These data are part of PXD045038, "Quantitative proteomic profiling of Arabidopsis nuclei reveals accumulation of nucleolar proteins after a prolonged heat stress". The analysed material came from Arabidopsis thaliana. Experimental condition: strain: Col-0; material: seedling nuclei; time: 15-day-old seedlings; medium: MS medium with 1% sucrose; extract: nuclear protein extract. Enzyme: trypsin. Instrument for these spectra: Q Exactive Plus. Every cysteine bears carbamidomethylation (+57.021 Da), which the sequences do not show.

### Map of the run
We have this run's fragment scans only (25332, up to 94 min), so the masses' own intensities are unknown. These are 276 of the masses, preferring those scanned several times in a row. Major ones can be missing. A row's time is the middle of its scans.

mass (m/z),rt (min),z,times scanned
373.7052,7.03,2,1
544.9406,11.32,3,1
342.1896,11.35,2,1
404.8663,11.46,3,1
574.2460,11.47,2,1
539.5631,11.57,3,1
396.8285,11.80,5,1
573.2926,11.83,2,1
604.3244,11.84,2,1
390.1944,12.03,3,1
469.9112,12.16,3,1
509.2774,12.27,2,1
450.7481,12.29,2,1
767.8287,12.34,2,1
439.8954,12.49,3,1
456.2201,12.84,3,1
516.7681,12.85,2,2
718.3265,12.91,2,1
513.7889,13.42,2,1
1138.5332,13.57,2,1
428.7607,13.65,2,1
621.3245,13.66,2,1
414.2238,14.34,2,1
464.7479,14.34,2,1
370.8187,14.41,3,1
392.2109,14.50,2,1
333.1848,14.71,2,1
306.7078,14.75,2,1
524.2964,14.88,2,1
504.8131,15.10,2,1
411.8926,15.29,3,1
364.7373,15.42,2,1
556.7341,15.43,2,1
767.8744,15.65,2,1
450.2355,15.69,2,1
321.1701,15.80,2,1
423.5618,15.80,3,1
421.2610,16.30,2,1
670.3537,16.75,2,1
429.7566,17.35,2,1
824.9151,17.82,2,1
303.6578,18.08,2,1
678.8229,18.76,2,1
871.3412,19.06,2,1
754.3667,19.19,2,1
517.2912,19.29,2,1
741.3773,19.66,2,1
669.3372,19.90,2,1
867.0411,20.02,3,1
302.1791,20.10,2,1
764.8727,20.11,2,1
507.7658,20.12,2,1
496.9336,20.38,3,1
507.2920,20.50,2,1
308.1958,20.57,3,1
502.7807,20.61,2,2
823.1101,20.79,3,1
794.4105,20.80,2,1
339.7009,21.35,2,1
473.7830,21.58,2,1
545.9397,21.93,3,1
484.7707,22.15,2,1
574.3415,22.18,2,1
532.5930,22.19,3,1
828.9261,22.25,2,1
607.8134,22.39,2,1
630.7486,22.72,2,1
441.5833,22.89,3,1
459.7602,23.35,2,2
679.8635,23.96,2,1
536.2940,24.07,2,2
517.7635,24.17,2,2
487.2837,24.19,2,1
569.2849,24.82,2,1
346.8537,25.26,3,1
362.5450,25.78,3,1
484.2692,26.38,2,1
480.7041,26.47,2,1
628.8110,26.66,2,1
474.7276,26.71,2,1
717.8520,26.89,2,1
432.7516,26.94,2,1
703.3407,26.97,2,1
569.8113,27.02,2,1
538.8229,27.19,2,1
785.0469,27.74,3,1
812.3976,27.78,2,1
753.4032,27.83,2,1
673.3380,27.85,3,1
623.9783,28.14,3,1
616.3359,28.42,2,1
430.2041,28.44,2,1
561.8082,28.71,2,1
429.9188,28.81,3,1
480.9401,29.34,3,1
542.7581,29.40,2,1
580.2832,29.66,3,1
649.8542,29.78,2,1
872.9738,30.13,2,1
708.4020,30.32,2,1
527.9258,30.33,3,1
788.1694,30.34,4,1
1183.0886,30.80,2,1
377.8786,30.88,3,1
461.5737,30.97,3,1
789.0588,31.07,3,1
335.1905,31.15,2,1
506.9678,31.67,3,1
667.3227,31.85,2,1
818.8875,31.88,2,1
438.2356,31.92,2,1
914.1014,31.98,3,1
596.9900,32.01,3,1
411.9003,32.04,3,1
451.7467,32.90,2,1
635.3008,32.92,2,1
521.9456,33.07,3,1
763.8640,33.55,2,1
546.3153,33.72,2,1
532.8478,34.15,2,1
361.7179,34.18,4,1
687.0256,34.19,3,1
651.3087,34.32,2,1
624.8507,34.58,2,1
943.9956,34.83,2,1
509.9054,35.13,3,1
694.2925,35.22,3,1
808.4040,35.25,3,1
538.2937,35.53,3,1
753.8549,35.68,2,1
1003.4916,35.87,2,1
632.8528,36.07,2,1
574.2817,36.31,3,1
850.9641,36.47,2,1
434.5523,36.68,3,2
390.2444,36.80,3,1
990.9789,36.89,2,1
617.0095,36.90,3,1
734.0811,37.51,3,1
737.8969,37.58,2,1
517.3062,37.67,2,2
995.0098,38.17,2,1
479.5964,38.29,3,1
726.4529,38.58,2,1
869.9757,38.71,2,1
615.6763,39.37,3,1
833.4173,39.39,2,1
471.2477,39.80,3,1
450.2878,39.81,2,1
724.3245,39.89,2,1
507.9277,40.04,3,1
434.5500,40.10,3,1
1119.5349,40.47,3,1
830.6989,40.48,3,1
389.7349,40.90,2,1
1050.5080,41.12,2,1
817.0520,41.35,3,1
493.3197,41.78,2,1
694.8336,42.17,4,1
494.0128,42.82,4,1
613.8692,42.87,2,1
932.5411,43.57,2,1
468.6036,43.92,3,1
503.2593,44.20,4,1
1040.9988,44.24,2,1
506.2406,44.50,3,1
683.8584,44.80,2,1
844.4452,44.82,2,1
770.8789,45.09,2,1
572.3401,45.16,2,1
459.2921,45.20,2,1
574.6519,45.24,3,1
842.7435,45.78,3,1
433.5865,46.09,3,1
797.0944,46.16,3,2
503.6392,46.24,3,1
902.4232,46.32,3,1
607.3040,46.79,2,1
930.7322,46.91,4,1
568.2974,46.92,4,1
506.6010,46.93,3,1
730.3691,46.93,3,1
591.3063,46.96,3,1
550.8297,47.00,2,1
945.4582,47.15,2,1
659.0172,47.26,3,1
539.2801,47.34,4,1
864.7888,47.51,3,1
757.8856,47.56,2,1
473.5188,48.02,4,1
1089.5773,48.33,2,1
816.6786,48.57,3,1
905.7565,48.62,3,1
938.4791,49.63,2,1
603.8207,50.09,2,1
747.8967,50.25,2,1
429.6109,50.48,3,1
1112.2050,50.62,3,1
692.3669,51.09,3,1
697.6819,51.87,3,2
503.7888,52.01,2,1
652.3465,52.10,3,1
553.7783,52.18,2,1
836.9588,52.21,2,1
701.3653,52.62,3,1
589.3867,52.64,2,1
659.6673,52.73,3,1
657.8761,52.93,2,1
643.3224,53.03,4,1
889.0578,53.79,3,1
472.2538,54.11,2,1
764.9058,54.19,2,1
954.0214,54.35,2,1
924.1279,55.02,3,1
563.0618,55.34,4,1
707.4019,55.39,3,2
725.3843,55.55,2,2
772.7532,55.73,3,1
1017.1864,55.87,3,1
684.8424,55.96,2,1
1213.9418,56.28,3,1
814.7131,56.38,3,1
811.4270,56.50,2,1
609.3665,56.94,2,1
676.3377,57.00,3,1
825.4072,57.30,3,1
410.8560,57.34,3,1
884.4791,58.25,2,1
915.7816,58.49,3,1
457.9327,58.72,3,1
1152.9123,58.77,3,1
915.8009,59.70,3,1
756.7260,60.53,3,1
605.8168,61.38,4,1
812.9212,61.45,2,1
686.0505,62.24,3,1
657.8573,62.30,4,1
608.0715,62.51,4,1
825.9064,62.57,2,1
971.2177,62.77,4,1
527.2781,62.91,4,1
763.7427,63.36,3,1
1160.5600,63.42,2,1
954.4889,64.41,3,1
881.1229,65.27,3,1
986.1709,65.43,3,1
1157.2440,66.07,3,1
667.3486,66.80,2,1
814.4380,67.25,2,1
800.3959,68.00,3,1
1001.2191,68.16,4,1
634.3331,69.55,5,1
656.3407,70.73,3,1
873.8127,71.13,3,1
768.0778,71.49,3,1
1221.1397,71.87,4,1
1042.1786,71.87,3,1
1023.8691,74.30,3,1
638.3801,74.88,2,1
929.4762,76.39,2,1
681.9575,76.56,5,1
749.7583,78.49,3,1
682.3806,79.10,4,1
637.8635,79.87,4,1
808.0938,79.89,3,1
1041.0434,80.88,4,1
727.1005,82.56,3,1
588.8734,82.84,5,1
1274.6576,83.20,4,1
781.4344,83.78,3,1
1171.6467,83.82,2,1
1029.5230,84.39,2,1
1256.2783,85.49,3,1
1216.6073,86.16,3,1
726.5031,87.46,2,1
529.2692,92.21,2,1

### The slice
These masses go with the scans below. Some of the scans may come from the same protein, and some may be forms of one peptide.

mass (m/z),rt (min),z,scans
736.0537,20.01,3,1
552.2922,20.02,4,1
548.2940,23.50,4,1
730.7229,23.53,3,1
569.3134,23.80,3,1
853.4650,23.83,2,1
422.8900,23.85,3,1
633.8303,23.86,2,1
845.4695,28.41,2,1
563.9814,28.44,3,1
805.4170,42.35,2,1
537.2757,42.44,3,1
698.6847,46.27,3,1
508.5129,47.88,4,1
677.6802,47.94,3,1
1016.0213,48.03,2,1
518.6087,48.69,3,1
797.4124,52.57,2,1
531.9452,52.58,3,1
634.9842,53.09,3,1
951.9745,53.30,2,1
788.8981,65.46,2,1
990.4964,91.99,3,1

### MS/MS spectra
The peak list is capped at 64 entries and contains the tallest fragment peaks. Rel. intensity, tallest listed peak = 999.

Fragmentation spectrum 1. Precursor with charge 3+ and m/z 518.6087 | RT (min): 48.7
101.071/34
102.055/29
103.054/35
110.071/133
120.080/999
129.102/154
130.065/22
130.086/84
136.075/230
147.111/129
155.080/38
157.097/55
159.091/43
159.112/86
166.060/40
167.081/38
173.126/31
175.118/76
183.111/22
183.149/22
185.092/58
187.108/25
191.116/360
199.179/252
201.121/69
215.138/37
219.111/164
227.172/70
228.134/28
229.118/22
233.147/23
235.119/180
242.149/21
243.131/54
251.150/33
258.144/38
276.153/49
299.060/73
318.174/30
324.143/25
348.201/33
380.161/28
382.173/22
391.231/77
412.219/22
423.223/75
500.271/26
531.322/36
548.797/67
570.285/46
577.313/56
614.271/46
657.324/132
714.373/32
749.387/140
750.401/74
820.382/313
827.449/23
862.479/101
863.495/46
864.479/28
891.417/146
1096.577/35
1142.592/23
Possible peptides:
1) PSVQSDILHWPFK, 95%
Assigned peaks: immonium Q = 101.07 | immonium H = 110.07 | immonium F = 120.08 | y1-H2O = 129.10 | y1-NH3 = 130.09 | y1 = 147.11 | a2 = 157.10 | immonium W = 159.09 | b2-H2O = 167.08 | b2 = 185.09 | y3 = 391.23 | b4 = 412.22 | y4 = 577.31 | b6 = 614.27 | y5 = 714.37 | y6 = 827.45 | y9 = 1142.59

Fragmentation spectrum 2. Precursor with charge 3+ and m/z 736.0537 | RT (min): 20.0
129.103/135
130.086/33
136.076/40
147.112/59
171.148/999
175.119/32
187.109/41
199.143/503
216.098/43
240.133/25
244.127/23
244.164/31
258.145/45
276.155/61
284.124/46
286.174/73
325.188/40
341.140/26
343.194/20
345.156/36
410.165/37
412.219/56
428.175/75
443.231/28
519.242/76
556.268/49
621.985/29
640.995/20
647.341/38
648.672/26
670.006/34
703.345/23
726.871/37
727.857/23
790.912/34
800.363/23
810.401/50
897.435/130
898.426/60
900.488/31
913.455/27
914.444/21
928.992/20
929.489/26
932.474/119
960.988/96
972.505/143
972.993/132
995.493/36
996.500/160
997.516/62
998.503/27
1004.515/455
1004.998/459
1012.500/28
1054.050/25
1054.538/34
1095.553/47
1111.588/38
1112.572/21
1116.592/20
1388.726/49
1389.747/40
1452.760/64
Possible peptides:
1) VVSGPGEKPM[Oxidation]IVVSYKNEEK, 99%
Assigned peaks: y1-H2O = 129.10 | y1-NH3 = 130.09 | immonium Y = 136.08 | y1 = 147.11 | a2 = 171.15 | int. VS = 187.11 | b2 = 199.14 | int. VSG = 244.13 | y2-H2O = 258.15 | y2 = 276.16 | int. PGE = 284.12 | b3 = 286.17 | b4-H2O = 325.19 | b4 = 343.19 | int. PGEK = 412.22 | y4 = 519.24 | y17^3 = 641.00 | y5 = 647.34 | y18^3 = 670.01 | y12^2 = 726.87 | y13^2 = 790.91 | y6 = 810.40 | y7 = 897.44 | y17-CH4SO^2 = 928.99 | y17-CH4SO^2 iso1 = 929.49 | y16^2 = 932.47 | y17^2 = 960.99 | y18-CH4SO^2 = 972.51 | y18-H2O^2 = 995.49 | y8 = 996.50 | b10 = 998.50 | y18^2 = 1004.52 | y19^2 = 1054.05 | y9 = 1095.55 | b11 = 1111.59 | y12 = 1452.76

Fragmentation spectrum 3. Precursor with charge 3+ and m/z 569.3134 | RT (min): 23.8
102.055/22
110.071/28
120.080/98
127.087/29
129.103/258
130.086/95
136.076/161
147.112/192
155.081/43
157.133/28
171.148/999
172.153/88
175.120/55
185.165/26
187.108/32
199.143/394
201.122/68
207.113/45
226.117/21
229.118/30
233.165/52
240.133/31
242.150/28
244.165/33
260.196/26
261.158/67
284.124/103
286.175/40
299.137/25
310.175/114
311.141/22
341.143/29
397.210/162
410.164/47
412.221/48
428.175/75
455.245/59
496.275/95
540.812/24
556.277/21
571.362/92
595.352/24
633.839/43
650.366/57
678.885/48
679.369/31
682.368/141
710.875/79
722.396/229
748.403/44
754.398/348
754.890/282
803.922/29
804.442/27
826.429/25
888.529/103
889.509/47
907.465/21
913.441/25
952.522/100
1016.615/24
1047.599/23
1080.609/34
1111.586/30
Against scan 2, the neutral mass is about 500.22 Da lighter. The peaks in common include scan 2's b2, b3, b11 and y1. Moved by the same mass, divided by the ion's charge: that scan's y6 to 310.18 (y2 here), y7 to 397.21 (y3 here), y8 to 496.28 (y4 here), y12 to 952.52 (y8 here), y13^2 to 540.81 (y9^2 here).
Possible peptides:
1) VVSGPGEKPM[Oxidation]IVVSYK, 99%
Assigned peaks: immonium E = 102.06 | int. GP-CO = 127.09 | y1-H2O = 129.10 | y1-NH3 = 130.09 | immonium Y = 136.08 | y1 = 147.11 | int. GP = 155.08 | a2 = 171.15 | a2 iso1 = 172.15 | int. VS = 187.11 | b2 = 199.14 | y4-NH3^2 = 240.13 | int. PGE = 284.12 | b3 = 286.18 | int. SGPG = 299.14 | y2 = 310.18 | int. GPGE = 341.14 | y3 = 397.21 | int. PGEK = 412.22 | y4 = 496.28 | y9^2 = 540.81 | y5 = 595.35 | y11^2 = 633.84 | y12-CH4SO^2 = 650.37 | y12^2 = 682.37 | y13^2 = 710.88 | b8 = 754.40 | y15^2 = 803.92 | y8 = 952.52 | y9-CH4SO = 1016.62 | y9 = 1080.61 | b11 = 1111.59

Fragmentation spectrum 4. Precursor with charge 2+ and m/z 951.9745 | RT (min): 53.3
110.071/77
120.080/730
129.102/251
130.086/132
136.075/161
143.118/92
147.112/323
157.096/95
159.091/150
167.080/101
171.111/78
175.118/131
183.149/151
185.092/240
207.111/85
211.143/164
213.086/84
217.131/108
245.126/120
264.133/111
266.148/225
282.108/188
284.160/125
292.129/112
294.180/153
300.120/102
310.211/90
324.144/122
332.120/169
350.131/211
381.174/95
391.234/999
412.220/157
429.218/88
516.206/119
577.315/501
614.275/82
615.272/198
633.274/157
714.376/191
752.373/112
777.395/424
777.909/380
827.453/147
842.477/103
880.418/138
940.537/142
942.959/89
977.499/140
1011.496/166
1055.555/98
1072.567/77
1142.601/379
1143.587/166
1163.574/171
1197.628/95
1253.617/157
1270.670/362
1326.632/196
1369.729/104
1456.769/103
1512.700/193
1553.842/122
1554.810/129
Relative to scan 1, this peptide measures about 349.13 Da heavier. The peaks in common include scan 1's y1, y3, y4, y5, y6 and y9.
Possible peptides:
1) FSDPSVQSDILHWPFK, 99%
Assigned peaks: immonium H = 110.07 | immonium F = 120.08 | y1-H2O = 129.10 | y1-NH3 = 130.09 | y1 = 147.11 | int. PS-CO = 157.10 | immonium W = 159.09 | int. PS-H2O = 167.08 | int. PS = 185.09 | a2 = 207.11 | int. DP = 213.09 | int. PF-CO = 217.13 | int. PF = 245.13 | int. PSV-H2O = 266.15 | int. SDP-H2O = 282.11 | int. PSV = 284.16 | y2 = 294.18 | int. SDP = 300.12 | int. HW = 324.14 | b3-H2O = 332.12 | b3 = 350.13 | y3 = 391.23 | int. PSVQ = 412.22 | b5-H2O = 516.21 | y4 = 577.32 | int. PSVQSD = 614.28 | b6-H2O = 615.27 | y5 = 714.38 | y13^2 = 777.40 | y6 = 827.45 | y7 = 940.54 | precursor-H2O^2 = 942.96 | y8 = 1055.56 | y9 = 1142.60 | y10-NH3 = 1253.62 | y10 = 1270.67 | b12 = 1326.63 | y11 = 1369.73 | y12 = 1456.77 | b13 = 1512.70 | y13 = 1553.84

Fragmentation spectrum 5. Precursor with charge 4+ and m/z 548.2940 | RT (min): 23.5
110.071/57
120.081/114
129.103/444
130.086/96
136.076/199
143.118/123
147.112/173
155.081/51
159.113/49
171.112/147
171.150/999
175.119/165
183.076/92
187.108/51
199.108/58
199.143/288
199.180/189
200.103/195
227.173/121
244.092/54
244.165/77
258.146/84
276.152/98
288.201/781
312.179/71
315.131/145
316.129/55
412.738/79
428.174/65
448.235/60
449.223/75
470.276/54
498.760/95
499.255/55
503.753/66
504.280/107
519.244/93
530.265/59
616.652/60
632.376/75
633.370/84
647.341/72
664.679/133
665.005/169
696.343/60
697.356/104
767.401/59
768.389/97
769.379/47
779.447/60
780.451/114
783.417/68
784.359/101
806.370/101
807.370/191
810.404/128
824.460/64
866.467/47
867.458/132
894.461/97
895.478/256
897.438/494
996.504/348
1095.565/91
Compared with scan 2, the neutral mass is about 15.99 Da lighter. Shared peaks include that scan's y1, y2, y4, y5, y6, y7, y8 and y9. Moved by the same mass, divided by the ion's charge: that scan's y18^3 to 664.68.
Possible peptides:
1) VVSGPGEKPMIVVSYKNEEK, 99%
Assigned peaks: y1-H2O = 129.10 | y1-NH3 = 130.09 | immonium Y = 136.08 | y1 = 147.11 | int. GP = 155.08 | int. VS-CO = 159.11 | a2 = 171.15 | int. VS = 187.11 | b2 = 199.14 | int. NE = 244.09 | y2-H2O = 258.15 | y2 = 276.15 | y7^2 = 449.22 | y8^2 = 498.76 | y4 = 519.24 | y16^3 = 616.65 | y5 = 647.34 | y18^3 = 664.68 | y6 = 810.40 | y15-NH3^2 = 867.46 | y7 = 897.44 | y8 = 996.50 | y9 = 1095.57

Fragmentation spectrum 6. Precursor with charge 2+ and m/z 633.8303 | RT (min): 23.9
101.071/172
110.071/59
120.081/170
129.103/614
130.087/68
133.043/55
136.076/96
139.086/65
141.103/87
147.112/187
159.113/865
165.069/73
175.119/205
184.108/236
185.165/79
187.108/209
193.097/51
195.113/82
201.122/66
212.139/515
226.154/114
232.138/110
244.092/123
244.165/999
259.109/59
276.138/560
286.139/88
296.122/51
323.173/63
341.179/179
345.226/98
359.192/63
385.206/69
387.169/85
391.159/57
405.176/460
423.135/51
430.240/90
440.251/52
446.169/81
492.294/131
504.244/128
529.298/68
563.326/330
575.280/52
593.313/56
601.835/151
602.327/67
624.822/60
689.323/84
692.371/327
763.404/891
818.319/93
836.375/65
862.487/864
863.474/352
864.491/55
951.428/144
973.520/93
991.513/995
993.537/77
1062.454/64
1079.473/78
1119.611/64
Possible peptides:
1) M[Oxidation]KEVAEAFLGR, 99%
Assigned peaks: immonium F = 120.08 | y1 = 175.12 | b2-CH4SO = 212.14 | y2 = 232.14 | b2-NH3 = 259.11 | b2 = 276.14 | b3-CH4SO = 341.18 | y3 = 345.23 | b3-H2O = 387.17 | b3 = 405.18 | b4-CH4SO = 440.25 | y4 = 492.29 | b4 = 504.24 | y5 = 563.33 | b5 = 575.28 | precursor-H2O^2 = 624.82 | y6 = 692.37 | y7 = 763.40 | y8 = 862.49 | y9-H2O = 973.52 | y9 = 991.51 | y10 = 1119.61

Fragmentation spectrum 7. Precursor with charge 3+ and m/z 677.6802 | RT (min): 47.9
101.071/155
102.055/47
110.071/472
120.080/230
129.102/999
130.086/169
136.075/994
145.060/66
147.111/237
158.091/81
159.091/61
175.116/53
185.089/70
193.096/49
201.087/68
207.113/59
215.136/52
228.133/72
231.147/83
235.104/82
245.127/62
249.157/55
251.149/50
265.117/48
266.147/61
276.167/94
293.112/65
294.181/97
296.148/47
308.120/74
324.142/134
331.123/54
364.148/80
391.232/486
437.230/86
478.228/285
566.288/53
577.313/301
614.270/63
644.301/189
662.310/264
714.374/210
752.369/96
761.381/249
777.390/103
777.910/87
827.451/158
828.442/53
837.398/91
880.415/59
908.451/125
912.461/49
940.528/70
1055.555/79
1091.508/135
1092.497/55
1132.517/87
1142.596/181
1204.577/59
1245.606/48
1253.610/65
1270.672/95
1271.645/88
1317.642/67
Compared with scan 4, the neutral mass is about 128.08 Da heavier. Shared peaks include scan 4's y3, y4, y5, y6, y7, y8, y9 and y10.
Possible peptides:
1) KFSDPSVQSDILHWPFK, 99%
Assigned peaks: immonium Q = 101.07 | immonium H = 110.07 | immonium F = 120.08 | y1-H2O = 129.10 | y1-NH3 = 130.09 | y1 = 147.11 | immonium W = 159.09 | int. FS-CO = 207.11 | int. VQ = 228.13 | int. FS = 235.10 | int. PF = 245.13 | int. LH = 251.15 | b2 = 276.17 | y2 = 294.18 | int. HW-CO = 296.15 | int. HW = 324.14 | int. QSD = 331.12 | y3 = 391.23 | int. LHW = 437.23 | b4 = 478.23 | y4 = 577.31 | b6-H2O = 644.30 | b6 = 662.31 | y5 = 714.37 | b7 = 761.38 | y6 = 827.45 | y7 = 940.53 | y8 = 1055.56 | b10 = 1091.51 | y9 = 1142.60 | b11 = 1204.58 | y10-NH3 = 1253.61 | y10 = 1270.67

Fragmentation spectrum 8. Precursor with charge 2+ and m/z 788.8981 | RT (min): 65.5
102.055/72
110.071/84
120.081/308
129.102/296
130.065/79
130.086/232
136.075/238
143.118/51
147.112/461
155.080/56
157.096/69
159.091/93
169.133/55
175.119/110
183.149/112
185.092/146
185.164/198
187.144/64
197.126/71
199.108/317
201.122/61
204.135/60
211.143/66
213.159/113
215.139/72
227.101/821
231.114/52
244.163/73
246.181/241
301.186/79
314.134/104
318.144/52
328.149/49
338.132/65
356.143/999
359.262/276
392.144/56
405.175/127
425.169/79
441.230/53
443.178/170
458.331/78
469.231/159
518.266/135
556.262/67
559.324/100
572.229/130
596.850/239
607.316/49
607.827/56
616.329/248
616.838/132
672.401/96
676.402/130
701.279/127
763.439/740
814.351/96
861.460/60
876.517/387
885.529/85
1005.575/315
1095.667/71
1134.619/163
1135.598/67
Possible peptides:
1) [Gln->pyro-Glu]-QFSPEEISSMVLVK, 99%
Assigned peaks: immonium E = 102.06 | immonium F = 120.08 | y1-H2O = 129.10 | y1-NH3 = 130.09 | y1 = 147.11 | a2 = 231.11 | y2 = 246.18 | int. SPE = 314.13 | a3 = 318.14 | int. PEE-H2O = 338.13 | int. PEE = 356.14 | y3 = 359.26 | int. SSMV = 405.18 | int. SPEE = 443.18 | y4 = 458.33 | int. PEEIS = 556.26 | b5 = 572.23 | y11-H2O^2 = 607.32 | y11-NH3^2 = 607.83 | y11^2 = 616.33 | y6 = 676.40 | b6 = 701.28 | y7 = 763.44 | b7 = 814.35 | y8 = 876.52 | y9 = 1005.58 | y10 = 1134.62

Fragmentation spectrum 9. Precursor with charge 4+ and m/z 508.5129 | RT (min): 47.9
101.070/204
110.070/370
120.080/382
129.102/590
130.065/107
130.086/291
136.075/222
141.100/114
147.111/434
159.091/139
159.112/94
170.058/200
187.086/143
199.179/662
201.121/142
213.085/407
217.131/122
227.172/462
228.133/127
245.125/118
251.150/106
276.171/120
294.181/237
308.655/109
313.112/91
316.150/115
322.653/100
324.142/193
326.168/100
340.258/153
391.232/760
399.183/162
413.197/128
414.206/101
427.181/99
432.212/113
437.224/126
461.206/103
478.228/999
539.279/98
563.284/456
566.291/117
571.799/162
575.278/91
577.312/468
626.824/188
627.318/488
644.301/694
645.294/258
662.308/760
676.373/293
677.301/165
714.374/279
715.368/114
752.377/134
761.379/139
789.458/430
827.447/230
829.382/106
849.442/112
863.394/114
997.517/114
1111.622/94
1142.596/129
Same neutral mass as scan 7, in a different charge state and at about the same time. Shared peaks include that scan's b7, y1, y2, y3, y4, y5, y6 and y9.
Possible peptides:
1) KFSDPSVQSDILHWPFK, 99%
Assigned peaks: immonium Q = 101.07 | immonium H = 110.07 | immonium F = 120.08 | y1-H2O = 129.10 | y1-NH3 = 130.09 | y1 = 147.11 | immonium W = 159.09 | int. IL-CO = 199.18 | int. DP = 213.09 | int. PF-CO = 217.13 | int. IL = 227.17 | int. VQ = 228.13 | int. PF = 245.13 | int. LH = 251.15 | b2 = 276.17 | y2 = 294.18 | int. SDI = 316.15 | b6-H2O^2 = 322.65 | int. HW = 324.14 | y3 = 391.23 | int. DPSV = 399.18 | int. LHW = 437.22 | b4-NH3 = 461.21 | b4 = 478.23 | y9-NH3^2 = 563.28 | y9^2 = 571.80 | b5 = 575.28 | y4 = 577.31 | y10-H2O^2 = 626.82 | y10-NH3^2 = 627.32 | b6-H2O = 644.30 | b6-NH3 = 645.29 | b6 = 662.31 | y11-H2O^2 = 676.37 | y5 = 714.37 | b7 = 761.38 | y6 = 827.45 | y9 = 1142.60

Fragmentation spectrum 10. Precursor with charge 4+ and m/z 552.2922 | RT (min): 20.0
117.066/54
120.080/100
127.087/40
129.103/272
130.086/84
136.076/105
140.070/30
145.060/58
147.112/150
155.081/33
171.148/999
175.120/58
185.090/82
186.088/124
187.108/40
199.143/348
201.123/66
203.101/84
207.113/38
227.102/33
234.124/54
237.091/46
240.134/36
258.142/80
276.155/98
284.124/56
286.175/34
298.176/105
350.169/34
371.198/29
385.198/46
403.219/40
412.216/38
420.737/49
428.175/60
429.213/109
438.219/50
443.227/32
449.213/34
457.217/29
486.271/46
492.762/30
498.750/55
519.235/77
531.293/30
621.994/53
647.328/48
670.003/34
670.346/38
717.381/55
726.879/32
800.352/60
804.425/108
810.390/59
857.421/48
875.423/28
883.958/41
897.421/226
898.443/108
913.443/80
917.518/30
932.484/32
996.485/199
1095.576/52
The same neutral mass as scan 2, in a different charge state and at about the same time. Recurring here: scan 2's y5, y6, y7, y8, y9, y12^2, y16^2 and y18^3.
Possible peptides:
1) VVSGPGEKPM[Oxidation]IVVSYKNEEK, 99%
Assigned peaks: int. SG-CO = 117.07 | int. GP-CO = 127.09 | y1-H2O = 129.10 | y1-NH3 = 130.09 | immonium Y = 136.08 | int. SG = 145.06 | y1 = 147.11 | int. GP = 155.08 | a2 = 171.15 | int. VS = 187.11 | b2 = 199.14 | y3^2 = 203.10 | y2-H2O = 258.14 | y2 = 276.16 | int. PGE = 284.12 | b3 = 286.18 | int. VSY = 350.17 | int. PGEK = 412.22 | y7^2 = 449.21 | int. KPM[Oxidation]I = 486.27 | y8^2 = 498.75 | y4 = 519.24 | y16^3 = 621.99 | y5 = 647.33 | y18^3 = 670.00 | y12^2 = 726.88 | y6 = 810.39 | y15-NH3^2 = 875.42 | y15^2 = 883.96 | y7 = 897.42 | y16^2 = 932.48 | y8 = 996.49 | y9 = 1095.58

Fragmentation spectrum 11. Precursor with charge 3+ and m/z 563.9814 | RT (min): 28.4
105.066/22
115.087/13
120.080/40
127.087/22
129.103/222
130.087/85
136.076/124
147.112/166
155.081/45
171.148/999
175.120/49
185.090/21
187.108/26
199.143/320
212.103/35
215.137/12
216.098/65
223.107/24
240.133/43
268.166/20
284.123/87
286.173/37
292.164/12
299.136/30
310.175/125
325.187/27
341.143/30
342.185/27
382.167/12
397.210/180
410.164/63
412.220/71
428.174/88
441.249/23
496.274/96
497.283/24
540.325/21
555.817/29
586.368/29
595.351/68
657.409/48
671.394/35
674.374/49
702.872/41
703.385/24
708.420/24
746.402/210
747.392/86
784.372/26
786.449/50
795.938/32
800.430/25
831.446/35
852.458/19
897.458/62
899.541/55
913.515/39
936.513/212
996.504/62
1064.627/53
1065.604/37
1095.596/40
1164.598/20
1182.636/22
Relative to scan 3, the neutral mass is about 16.00 Da lighter. Recurring here: scan 3's b2, b3, y1, y2, y3, y4 and y5. Shifted by that mass, divided by the ion's charge: that scan's b11 to 1095.60, y8 to 936.51, y9 to 1064.63, y12^2 to 674.37, y13^2 to 702.87.
Possible peptides:
1) VVSGPGEKPMIVVSYK, 99%
Assigned peaks: int. GP-CO = 127.09 | y1-H2O = 129.10 | y1-NH3 = 130.09 | immonium Y = 136.08 | y1 = 147.11 | int. GP = 155.08 | a2 = 171.15 | int. VS = 187.11 | b2 = 199.14 | int. GPG = 212.10 | y4-NH3^2 = 240.13 | b3-H2O = 268.17 | int. PGE = 284.12 | b3 = 286.17 | y2-H2O = 292.16 | int. SGPG = 299.14 | y2 = 310.18 | b4-H2O = 325.19 | int. GPGE = 341.14 | int. PMI = 342.19 | y3 = 397.21 | int. PGEK = 412.22 | int. PMIV = 441.25 | y4 = 496.27 | y5 = 595.35 | y12^2 = 674.37 | y13^2 = 702.87 | y6 = 708.42 | y14^2 = 746.40 | y15^2 = 795.94 | y8 = 936.51 | y9 = 1064.63 | b11 = 1095.60

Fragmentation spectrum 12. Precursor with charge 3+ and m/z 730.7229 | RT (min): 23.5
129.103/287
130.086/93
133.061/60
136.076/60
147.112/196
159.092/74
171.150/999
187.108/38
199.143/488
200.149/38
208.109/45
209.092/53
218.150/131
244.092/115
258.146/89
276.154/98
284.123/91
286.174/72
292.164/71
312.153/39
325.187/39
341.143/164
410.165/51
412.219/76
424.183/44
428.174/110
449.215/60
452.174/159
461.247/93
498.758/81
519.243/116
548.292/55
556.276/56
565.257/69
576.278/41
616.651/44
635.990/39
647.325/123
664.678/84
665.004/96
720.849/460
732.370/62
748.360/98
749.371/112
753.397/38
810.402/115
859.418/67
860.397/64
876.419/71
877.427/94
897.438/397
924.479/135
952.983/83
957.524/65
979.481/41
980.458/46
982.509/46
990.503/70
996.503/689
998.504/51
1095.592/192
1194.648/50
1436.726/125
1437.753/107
The same neutral mass as scan 5, at another charge and at about the same time. Recurring here: scan 5's y1, y2, y4, y6, y7, y7^2, y8 and y8^2.
Possible peptides:
1) VVSGPGEKPMIVVSYKNEEK, 99%
Assigned peaks: y1-H2O = 129.10 | y1-NH3 = 130.09 | immonium Y = 136.08 | y1 = 147.11 | a2 = 171.15 | int. VS = 187.11 | b2 = 199.14 | b2 iso1 = 200.15 | int. NE = 244.09 | y2-H2O = 258.15 | y2 = 276.15 | int. PGE = 284.12 | b3 = 286.17 | int. YK = 292.16 | b4-H2O = 325.19 | int. PGEK = 412.22 | y7^2 = 449.22 | y8^2 = 498.76 | y4 = 519.24 | b11^2 = 548.29 | y5 = 647.33 | y6 = 810.40 | y7 = 897.44 | y16^2 = 924.48 | y17^2 = 952.98 | y8-NH3 = 979.48 | b10 = 982.51 | y8 = 996.50 | b11 = 1095.59 | b12 = 1194.65 | y12 = 1436.73
Further peaks fit a co-eluting peptide: QPDQLQTADGWAK, charge 2, m/z 729.36; its peaks: y2 = 218.15 | b3 = 341.14 | y4 = 461.25 | y5 = 576.28 | y7 = 748.36 | y8 = 876.42

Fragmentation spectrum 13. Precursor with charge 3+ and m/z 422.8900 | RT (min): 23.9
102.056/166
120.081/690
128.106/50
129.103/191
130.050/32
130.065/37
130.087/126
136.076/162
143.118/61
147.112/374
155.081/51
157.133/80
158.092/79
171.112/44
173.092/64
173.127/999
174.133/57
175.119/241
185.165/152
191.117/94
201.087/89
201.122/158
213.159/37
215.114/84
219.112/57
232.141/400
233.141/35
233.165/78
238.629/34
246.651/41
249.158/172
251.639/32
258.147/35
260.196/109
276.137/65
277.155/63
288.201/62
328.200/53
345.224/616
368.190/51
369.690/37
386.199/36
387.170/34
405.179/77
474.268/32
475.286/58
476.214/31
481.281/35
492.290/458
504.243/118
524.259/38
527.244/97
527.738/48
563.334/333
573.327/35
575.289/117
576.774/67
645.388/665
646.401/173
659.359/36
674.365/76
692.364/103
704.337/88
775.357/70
The same neutral mass as scan 6, at another charge and at about the same time. Shared peaks include that scan's b4, b5, y1, y2, y3, y4, y5 and y6.
Possible peptides:
1) M[Oxidation]KEVAEAFLGR, 99%
Assigned peaks: immonium E = 102.06 | immonium F = 120.08 | int. VA-CO = 143.12 | y1-NH3 = 158.09 | int. VA = 171.11 | int. AE-CO = 173.09 | y1 = 175.12 | int. AF-CO = 191.12 | int. AE = 201.09 | y2-NH3 = 215.11 | int. AF = 219.11 | y2 = 232.14 | y4^2 = 246.65 | int. KE = 258.15 | b2 = 276.14 | y3-NH3 = 328.20 | y3 = 345.22 | b3-H2O = 387.17 | b3 = 405.18 | y4 = 492.29 | b4 = 504.24 | y5 = 563.33 | b5 = 575.29 | y6-H2O = 674.37 | y6 = 692.36 | b6 = 704.34 | b7 = 775.36

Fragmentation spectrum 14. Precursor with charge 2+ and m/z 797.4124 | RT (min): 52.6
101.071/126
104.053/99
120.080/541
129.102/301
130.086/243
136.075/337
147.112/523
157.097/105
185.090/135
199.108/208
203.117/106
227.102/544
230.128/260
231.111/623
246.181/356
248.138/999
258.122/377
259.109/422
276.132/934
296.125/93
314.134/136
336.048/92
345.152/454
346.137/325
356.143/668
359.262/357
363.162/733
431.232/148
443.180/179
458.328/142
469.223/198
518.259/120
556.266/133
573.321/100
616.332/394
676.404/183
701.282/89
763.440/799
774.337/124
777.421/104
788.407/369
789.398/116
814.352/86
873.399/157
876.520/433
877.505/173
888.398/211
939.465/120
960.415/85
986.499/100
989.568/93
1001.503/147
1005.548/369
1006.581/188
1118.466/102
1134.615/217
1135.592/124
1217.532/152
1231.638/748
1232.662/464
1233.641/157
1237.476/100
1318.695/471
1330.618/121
Compared with scan 8, the neutral mass is about 17.03 Da heavier. Recurring here: scan 8's y2, y3, y4, y6, y7, y8, y10 and y11^2.
Possible peptides:
1) QFSPEEISSMVLVK, 99%
Assigned peaks: a1 = 101.07 | immonium M = 104.05 | immonium F = 120.08 | y1-H2O = 129.10 | y1-NH3 = 130.09 | y1 = 147.11 | int. SP-CO = 157.10 | int. SP = 185.09 | int. PE-CO = 199.11 | int. PE = 227.10 | y2 = 246.18 | a2 = 248.14 | b2-H2O = 258.12 | b2-NH3 = 259.11 | b2 = 276.13 | int. SPE-H2O = 296.13 | int. SPE = 314.13 | b3-H2O = 345.15 | b3-NH3 = 346.14 | int. PEE = 356.14 | y3 = 359.26 | b3 = 363.16 | int. SMVL = 431.23 | y4 = 458.33 | int. PEEI = 469.22 | y11^2 = 616.33 | y6 = 676.40 | b6-NH3 = 701.28 | y7 = 763.44 | precursor-H2O^2 = 788.41 | b7-NH3 = 814.35 | y8 = 876.52 | y9 = 1005.55 | b10-H2O = 1118.47 | y10 = 1134.62 | b11-H2O = 1217.53 | y11 = 1231.64 | y12 = 1318.70 | b12-H2O = 1330.62

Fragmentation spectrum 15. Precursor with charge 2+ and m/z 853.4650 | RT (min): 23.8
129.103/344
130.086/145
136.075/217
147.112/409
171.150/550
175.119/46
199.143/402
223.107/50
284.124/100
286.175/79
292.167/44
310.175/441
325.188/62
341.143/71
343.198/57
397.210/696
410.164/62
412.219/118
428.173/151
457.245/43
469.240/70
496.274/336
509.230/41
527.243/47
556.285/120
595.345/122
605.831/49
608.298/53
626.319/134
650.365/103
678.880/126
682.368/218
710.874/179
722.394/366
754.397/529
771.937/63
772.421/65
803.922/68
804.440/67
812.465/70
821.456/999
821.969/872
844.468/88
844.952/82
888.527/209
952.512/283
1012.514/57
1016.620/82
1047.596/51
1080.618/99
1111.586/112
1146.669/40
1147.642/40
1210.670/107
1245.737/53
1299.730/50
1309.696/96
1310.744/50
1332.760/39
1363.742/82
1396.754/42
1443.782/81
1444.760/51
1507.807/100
The same neutral mass as scan 3, in a different charge state and at about the same time. The peaks in common include scan 3's y3, y4, y5, y8, y9, y12^2, y13^2 and y15^2.
Possible peptides:
1) VVSGPGEKPM[Oxidation]IVVSYK, 99%
Assigned peaks: y1-H2O = 129.10 | y1-NH3 = 130.09 | immonium Y = 136.08 | y1 = 147.11 | a2 = 171.15 | b2 = 199.14 | int. PGE = 284.12 | b3 = 286.18 | y2-H2O = 292.17 | y2 = 310.18 | b4-H2O = 325.19 | int. GPGE = 341.14 | b4 = 343.20 | y3 = 397.21 | int. PGEK = 412.22 | int. PM[Oxidation]IV = 457.25 | y4 = 496.27 | b11^2 = 556.29 | y5 = 595.35 | b12^2 = 605.83 | b7-H2O = 608.30 | b7 = 626.32 | y12-CH4SO^2 = 650.37 | y13-CH4SO^2 = 678.88 | y12^2 = 682.37 | y13^2 = 710.87 | b8 = 754.40 | y15^2 = 803.92 | precursor-H2O^2 = 844.47 | precursor-NH3^2 = 844.95 | y8 = 952.51 | y9-CH4SO = 1016.62 | y9 = 1080.62 | b11 = 1111.59 | b12 = 1210.67 | y12-CH4SO = 1299.73 | b13 = 1309.70 | y12 = 1363.74 | b14 = 1396.75 | y14-CH4SO = 1443.78 | y14 = 1507.81

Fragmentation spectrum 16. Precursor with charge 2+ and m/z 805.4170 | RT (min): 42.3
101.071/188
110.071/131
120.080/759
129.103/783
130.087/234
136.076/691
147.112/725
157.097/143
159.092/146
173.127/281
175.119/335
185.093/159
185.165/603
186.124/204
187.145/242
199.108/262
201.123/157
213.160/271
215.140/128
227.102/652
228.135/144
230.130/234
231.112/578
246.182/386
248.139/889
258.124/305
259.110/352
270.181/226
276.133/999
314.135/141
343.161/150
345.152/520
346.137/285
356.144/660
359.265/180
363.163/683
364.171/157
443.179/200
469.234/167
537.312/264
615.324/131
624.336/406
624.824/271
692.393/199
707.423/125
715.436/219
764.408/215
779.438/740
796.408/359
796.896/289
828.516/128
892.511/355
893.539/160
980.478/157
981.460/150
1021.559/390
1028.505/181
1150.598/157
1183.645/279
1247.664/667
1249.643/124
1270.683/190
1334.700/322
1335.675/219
Relative to scan 14, the neutral mass is about 16.01 Da heavier. Recurring here: scan 14's b2, b3, y1, y2 and y3. Moved by the same mass, divided by the ion's charge: that scan's y7 to 779.44, y8 to 892.51, y9 to 1021.56, y11 to 1247.66, y11^2 to 624.34.
Possible peptides:
1) QFSPEEISSM[Oxidation]VLVK, 99%
Assigned peaks: a1 = 101.07 | immonium F = 120.08 | y1-H2O = 129.10 | y1-NH3 = 130.09 | y1 = 147.11 | int. SP-CO = 157.10 | int. IS-CO = 173.13 | int. SP = 185.09 | int. VL-CO = 185.17 | int. PE-CO = 199.11 | int. IS = 201.12 | int. VL = 213.16 | int. PE = 227.10 | y2 = 246.18 | a2 = 248.14 | b2-H2O = 258.12 | b2-NH3 = 259.11 | b2 = 276.13 | int. SPE = 314.14 | b3-H2O = 345.15 | b3-NH3 = 346.14 | int. PEE = 356.14 | y3 = 359.27 | b3 = 363.16 | int. SPEE = 443.18 | y11-H2O^2 = 615.32 | y11^2 = 624.34 | y6 = 692.39 | y7-CH4SO = 715.44 | y7 = 779.44 | precursor-H2O^2 = 796.41 | precursor-NH3^2 = 796.90 | y8-CH4SO = 828.52 | y8 = 892.51 | y9 = 1021.56 | y10 = 1150.60 | y11 = 1247.66 | y12-CH4SO = 1270.68 | y12 = 1334.70

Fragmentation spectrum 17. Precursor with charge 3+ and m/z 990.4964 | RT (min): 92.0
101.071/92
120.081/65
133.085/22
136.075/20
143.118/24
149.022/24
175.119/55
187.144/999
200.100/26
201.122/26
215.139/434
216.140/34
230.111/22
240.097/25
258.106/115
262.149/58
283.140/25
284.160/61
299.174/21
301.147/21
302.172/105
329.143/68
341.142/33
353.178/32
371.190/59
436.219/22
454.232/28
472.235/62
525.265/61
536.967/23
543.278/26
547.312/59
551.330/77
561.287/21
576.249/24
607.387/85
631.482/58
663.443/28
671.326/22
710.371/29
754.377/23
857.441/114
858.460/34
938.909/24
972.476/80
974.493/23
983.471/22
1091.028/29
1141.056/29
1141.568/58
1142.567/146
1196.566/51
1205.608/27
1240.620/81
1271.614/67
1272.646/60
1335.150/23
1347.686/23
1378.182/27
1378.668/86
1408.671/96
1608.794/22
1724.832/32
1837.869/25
Possible peptides:
1) TLSSTAQTTIEIDSLHEGIDFYATISR, 99%
Assigned peaks: immonium Q = 101.07 | immonium F = 120.08 | immonium Y = 136.08 | y1 = 175.12 | a2 = 187.14 | int. AQ = 200.10 | int. LS = 201.12 | b2 = 215.14 | int. QT = 230.11 | y2 = 262.15 | int. TAQ-H2O = 283.14 | b3-H2O = 284.16 | int. TAQ = 301.15 | b3 = 302.17 | b4-H2O = 371.19 | b5-H2O = 472.24 | y9^2 = 543.28 | y5 = 547.31 | b6 = 561.29 | b7-H2O = 671.33 | y6 = 710.37 | y7 = 857.44 | y8 = 972.48 | y17-H2O^2 = 974.49 | y17^2 = 983.47 | y20^2 = 1141.06 | y10 = 1142.57 | y21-NH3^2 = 1196.57 | y22^2 = 1240.62 | y11 = 1271.61 | y25^2 = 1378.18 | y12 = 1408.67 | y14 = 1608.79

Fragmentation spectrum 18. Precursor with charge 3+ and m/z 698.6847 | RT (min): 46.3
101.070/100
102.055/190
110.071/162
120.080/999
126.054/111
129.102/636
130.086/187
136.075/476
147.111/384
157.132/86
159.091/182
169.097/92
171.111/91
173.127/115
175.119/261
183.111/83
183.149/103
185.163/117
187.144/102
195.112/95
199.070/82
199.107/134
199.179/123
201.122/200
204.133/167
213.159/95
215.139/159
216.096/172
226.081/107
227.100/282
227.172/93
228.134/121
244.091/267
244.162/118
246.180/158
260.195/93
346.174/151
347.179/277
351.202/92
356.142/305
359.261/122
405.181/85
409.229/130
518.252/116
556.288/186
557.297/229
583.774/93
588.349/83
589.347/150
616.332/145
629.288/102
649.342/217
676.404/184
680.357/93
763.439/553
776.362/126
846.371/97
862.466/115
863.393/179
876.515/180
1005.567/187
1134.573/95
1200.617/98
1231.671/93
Relative to scan 14, the neutral mass is about 500.22 Da heavier. The peaks in common include scan 14's y1, y2, y3, y6, y7, y8, y9 and y11^2. Shifted by that mass: scan 14's b2 to 776.36 (b6 here), b3 to 863.39 (b7 here).
Possible peptides:
1) NEEKQFSPEEISSMVLVK, 99%
Assigned peaks: immonium Q = 101.07 | immonium E = 102.06 | immonium F = 120.08 | y1-H2O = 129.10 | y1-NH3 = 130.09 | y1 = 147.11 | a2 = 216.10 | b2-H2O = 226.08 | b2 = 244.09 | y2 = 246.18 | int. PEE = 356.14 | y3 = 359.26 | int. SSMV = 405.18 | y11^2 = 616.33 | b5 = 629.29 | y6 = 676.40 | y7 = 763.44 | b6 = 776.36 | b7-NH3 = 846.37 | b7 = 863.39 | y8 = 876.52 | y9 = 1005.57 | y11 = 1231.67

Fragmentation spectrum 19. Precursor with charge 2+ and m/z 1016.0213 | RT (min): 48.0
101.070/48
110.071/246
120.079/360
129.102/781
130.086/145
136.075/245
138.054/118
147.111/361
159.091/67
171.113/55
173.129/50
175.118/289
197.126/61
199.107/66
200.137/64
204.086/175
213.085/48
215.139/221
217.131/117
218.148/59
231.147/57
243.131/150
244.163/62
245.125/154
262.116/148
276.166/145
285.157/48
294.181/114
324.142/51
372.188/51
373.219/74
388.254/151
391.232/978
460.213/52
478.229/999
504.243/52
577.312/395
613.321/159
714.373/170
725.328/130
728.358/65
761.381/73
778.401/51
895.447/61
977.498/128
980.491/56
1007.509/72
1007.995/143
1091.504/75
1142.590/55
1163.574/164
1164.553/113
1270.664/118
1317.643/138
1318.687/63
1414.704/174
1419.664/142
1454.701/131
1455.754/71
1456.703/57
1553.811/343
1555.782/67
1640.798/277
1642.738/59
The same neutral mass as scan 9, in a different charge state and at about the same time. The peaks in common include that scan's b4, b7, y1, y2, y3, y4, y5 and y9.
Possible peptides:
1) KFSDPSVQSDILHWPFK, 99%
Assigned peaks: immonium Q = 101.07 | immonium H = 110.07 | immonium F = 120.08 | y1-H2O = 129.10 | y1-NH3 = 130.09 | y1 = 147.11 | immonium W = 159.09 | int. DP = 213.09 | b2 = 276.17 | y2 = 294.18 | int. HW = 324.14 | y3 = 391.23 | b4-H2O = 460.21 | b4 = 478.23 | y4 = 577.31 | y5 = 714.37 | b7 = 761.38 | precursor-NH3^2 = 1007.51 | b10 = 1091.50 | y9 = 1142.59 | y10 = 1270.66 | b12 = 1317.64 | b13 = 1454.70 | y13 = 1553.81 | b14 = 1640.80

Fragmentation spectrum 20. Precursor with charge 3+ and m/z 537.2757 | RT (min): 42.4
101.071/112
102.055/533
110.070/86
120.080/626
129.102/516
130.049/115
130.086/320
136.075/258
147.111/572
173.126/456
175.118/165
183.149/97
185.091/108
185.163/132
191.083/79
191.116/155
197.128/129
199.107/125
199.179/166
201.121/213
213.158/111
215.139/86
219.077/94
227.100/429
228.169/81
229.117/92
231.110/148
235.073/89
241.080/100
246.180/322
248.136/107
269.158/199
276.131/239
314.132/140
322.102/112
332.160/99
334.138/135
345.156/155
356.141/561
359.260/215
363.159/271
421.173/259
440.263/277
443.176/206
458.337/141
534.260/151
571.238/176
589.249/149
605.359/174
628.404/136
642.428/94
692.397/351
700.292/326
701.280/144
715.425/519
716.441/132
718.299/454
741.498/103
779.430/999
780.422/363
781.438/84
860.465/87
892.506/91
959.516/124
The same neutral mass as scan 16, at another charge and at about the same time. The peaks in common include scan 16's b2, b3, y1, y2, y3, y6, y7 and y8.
Possible peptides:
1) QFSPEEISSM[Oxidation]VLVK, 99%
Assigned peaks: a1 = 101.07 | immonium E = 102.06 | immonium F = 120.08 | y1-H2O = 129.10 | y1-NH3 = 130.09 | y1 = 147.11 | y2-H2O = 228.17 | y2 = 246.18 | a2 = 248.14 | b2 = 276.13 | int. SPE = 314.13 | int. SSM[Oxidation] = 322.10 | int. FSP = 332.16 | int. SM[Oxidation]V = 334.14 | b3-H2O = 345.16 | int. PEE = 356.14 | y3 = 359.26 | b3 = 363.16 | int. SSM[Oxidation]V = 421.17 | int. SPEE = 443.18 | y4 = 458.34 | b5-H2O = 571.24 | b5 = 589.25 | y5 = 605.36 | y6 = 692.40 | b6-H2O = 700.29 | b6-NH3 = 701.28 | y7-CH4SO = 715.43 | b6 = 718.30 | y7 = 779.43 | y8 = 892.51

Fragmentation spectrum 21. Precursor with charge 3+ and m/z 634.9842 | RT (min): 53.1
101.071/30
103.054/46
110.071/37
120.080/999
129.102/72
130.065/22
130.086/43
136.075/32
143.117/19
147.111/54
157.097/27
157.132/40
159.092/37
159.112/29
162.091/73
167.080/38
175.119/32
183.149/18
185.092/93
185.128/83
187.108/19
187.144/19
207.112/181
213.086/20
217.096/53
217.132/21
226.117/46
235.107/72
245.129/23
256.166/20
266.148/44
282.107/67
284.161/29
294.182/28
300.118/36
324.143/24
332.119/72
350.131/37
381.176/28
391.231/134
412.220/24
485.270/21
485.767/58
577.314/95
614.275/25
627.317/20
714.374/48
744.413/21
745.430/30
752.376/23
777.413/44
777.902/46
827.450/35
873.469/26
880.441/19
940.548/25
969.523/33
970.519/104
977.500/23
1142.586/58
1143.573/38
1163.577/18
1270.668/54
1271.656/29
The same neutral mass as scan 4, at another charge and at about the same time. Shared peaks include that scan's y3, y4, y5, y6, y7, y9, y10 and y13^2.
Possible peptides:
1) FSDPSVQSDILHWPFK, 99%
Assigned peaks: immonium Q = 101.07 | immonium H = 110.07 | immonium F = 120.08 | y1-H2O = 129.10 | y1-NH3 = 130.09 | y1 = 147.11 | int. PS-CO = 157.10 | immonium W = 159.09 | int. SV-CO = 159.11 | int. PS-H2O = 167.08 | int. PS = 185.09 | int. SV = 187.11 | a2 = 207.11 | int. DP = 213.09 | b2-H2O = 217.10 | int. PF-CO = 217.13 | b2 = 235.11 | int. PF = 245.13 | int. PSV-H2O = 266.15 | int. SDP-H2O = 282.11 | int. PSV = 284.16 | y2 = 294.18 | int. SDP = 300.12 | int. HW = 324.14 | b3-H2O = 332.12 | b3 = 350.13 | y3 = 391.23 | int. PSVQ = 412.22 | y4 = 577.31 | int. PSVQSD = 614.28 | y10-NH3^2 = 627.32 | y5 = 714.37 | y13^2 = 777.41 | y6 = 827.45 | y7 = 940.55 | y9 = 1142.59 | y10 = 1270.67

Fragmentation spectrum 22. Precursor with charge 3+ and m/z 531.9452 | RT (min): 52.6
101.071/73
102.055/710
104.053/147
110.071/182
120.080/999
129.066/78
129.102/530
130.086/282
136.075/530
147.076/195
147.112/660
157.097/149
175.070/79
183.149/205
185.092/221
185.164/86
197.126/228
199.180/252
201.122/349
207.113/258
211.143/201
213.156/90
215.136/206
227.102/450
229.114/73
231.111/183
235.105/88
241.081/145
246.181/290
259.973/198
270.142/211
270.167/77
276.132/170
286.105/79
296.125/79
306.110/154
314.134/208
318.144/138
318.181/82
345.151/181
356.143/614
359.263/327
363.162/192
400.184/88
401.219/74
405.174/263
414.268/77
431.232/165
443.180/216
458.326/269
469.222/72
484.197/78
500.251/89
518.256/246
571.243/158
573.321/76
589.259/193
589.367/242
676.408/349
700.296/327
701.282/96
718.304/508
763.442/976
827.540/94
Same neutral mass as scan 14, in a different charge state and at about the same time. The peaks in common include scan 14's b2, b3, y1, y2, y3, y4, y6 and y7.
Possible peptides:
1) QFSPEEISSMVLVK, 99%
Assigned peaks: a1 = 101.07 | immonium E = 102.06 | immonium M = 104.05 | immonium F = 120.08 | y1-H2O = 129.10 | y1-NH3 = 130.09 | int. SS-CO = 147.08 | y1 = 147.11 | int. SP-CO = 157.10 | int. SS = 175.07 | int. SP = 185.09 | int. VL-CO = 185.16 | int. IS = 201.12 | int. FS-CO = 207.11 | int. VL = 213.16 | int. PE = 227.10 | int. FS = 235.11 | y2 = 246.18 | b2 = 276.13 | int. SSM = 306.11 | int. SPE = 314.13 | int. SMV = 318.14 | b3-H2O = 345.15 | int. PEE = 356.14 | y3 = 359.26 | b3 = 363.16 | int. SSMV = 405.17 | int. SMVL = 431.23 | y4 = 458.33 | b5-H2O = 571.24 | b5 = 589.26 | y5 = 589.37 | y6 = 676.41 | b6-H2O = 700.30 | b6-NH3 = 701.28 | b6 = 718.30 | y7 = 763.44

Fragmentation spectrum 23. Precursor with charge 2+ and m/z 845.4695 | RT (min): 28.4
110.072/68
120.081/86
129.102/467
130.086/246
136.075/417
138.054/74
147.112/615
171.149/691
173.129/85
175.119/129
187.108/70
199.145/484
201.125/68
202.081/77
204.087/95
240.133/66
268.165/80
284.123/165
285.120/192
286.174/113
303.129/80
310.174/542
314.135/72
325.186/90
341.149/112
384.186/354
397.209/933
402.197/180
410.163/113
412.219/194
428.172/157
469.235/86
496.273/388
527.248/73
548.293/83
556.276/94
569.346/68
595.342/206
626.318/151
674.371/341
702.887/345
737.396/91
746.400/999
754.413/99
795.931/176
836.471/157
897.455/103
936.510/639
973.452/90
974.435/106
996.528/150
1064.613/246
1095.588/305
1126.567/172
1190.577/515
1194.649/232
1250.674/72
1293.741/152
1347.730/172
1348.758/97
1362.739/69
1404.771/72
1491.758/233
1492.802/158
Same neutral mass as scan 11, at another charge and at about the same time. Shared peaks include that scan's y4, y5, y8, y9, y12^2, y13^2, y14^2 and y15^2.
Possible peptides:
1) VVSGPGEKPMIVVSYK, 99%
Assigned peaks: y1-H2O = 129.10 | y1-NH3 = 130.09 | immonium Y = 136.08 | y1 = 147.11 | a2 = 171.15 | int. VS = 187.11 | b2 = 199.15 | b3-H2O = 268.17 | int. PGE = 284.12 | b3 = 286.17 | y2 = 310.17 | b4-H2O = 325.19 | y3 = 397.21 | int. PGEK = 412.22 | y4 = 496.27 | b11^2 = 548.29 | y5 = 595.34 | b7 = 626.32 | y12^2 = 674.37 | y13^2 = 702.89 | b8-NH3 = 737.40 | y14^2 = 746.40 | b8 = 754.41 | y15^2 = 795.93 | precursor-H2O^2 = 836.47 | y8 = 936.51 | y9 = 1064.61 | b11 = 1095.59 | b12 = 1194.65 | y11 = 1250.67 | b13 = 1293.74 | y12 = 1347.73 | b14-H2O = 1362.74 | y13 = 1404.77 | y14 = 1491.76

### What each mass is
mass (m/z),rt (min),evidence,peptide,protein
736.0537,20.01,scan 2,VVSGPGEKPM[Oxidation]IVVSYKNEEK,HSP70-5
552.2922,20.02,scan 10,VVSGPGEKPM[Oxidation]IVVSYKNEEK,HSP70-5
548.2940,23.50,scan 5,VVSGPGEKPMIVVSYKNEEK,HSP70-5
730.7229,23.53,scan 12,VVSGPGEKPMIVVSYKNEEK,HSP70-5
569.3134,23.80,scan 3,VVSGPGEKPM[Oxidation]IVVSYK,HSP70-5
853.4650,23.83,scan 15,VVSGPGEKPM[Oxidation]IVVSYK,HSP70-5
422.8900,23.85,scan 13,M[Oxidation]KEVAEAFLGR,HSP70-5
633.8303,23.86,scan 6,M[Oxidation]KEVAEAFLGR,HSP70-5
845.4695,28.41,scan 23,VVSGPGEKPMIVVSYK,HSP70-5
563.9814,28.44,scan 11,VVSGPGEKPMIVVSYK,HSP70-5
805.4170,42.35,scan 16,QFSPEEISSM[Oxidation]VLVK,HSP70-5
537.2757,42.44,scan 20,QFSPEEISSM[Oxidation]VLVK,HSP70-5
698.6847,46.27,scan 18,NEEKQFSPEEISSMVLVK,HSP70-5
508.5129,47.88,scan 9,KFSDPSVQSDILHWPFK,HSP70-5
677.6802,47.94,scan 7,KFSDPSVQSDILHWPFK,HSP70-5
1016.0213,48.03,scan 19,KFSDPSVQSDILHWPFK,HSP70-5
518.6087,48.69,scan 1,PSVQSDILHWPFK,HSP70-5
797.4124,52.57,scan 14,QFSPEEISSMVLVK,HSP70-5
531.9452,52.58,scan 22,QFSPEEISSMVLVK,HSP70-5
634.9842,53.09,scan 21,FSDPSVQSDILHWPFK,HSP70-5
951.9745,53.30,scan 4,FSDPSVQSDILHWPFK,HSP70-5
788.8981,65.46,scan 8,[Gln->pyro-Glu]-QFSPEEISSMVLVK,HSP70-5
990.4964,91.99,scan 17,TLSSTAQTTIEIDSLHEGIDFYATISR,HSP70-5

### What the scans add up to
- Scans 1, 2, 3, 4, 5, 6, 7, 8, 9, 10, 11, 12, 13, 14, 15, 16, 17, 18, 19, 20, 21, 22 and 23: 9 peptides of Heat shock 70 kDa protein 5 (HSP70-5, Q9S9N1). These scans cover residues 79-140 and 278-304 of its 646 residues.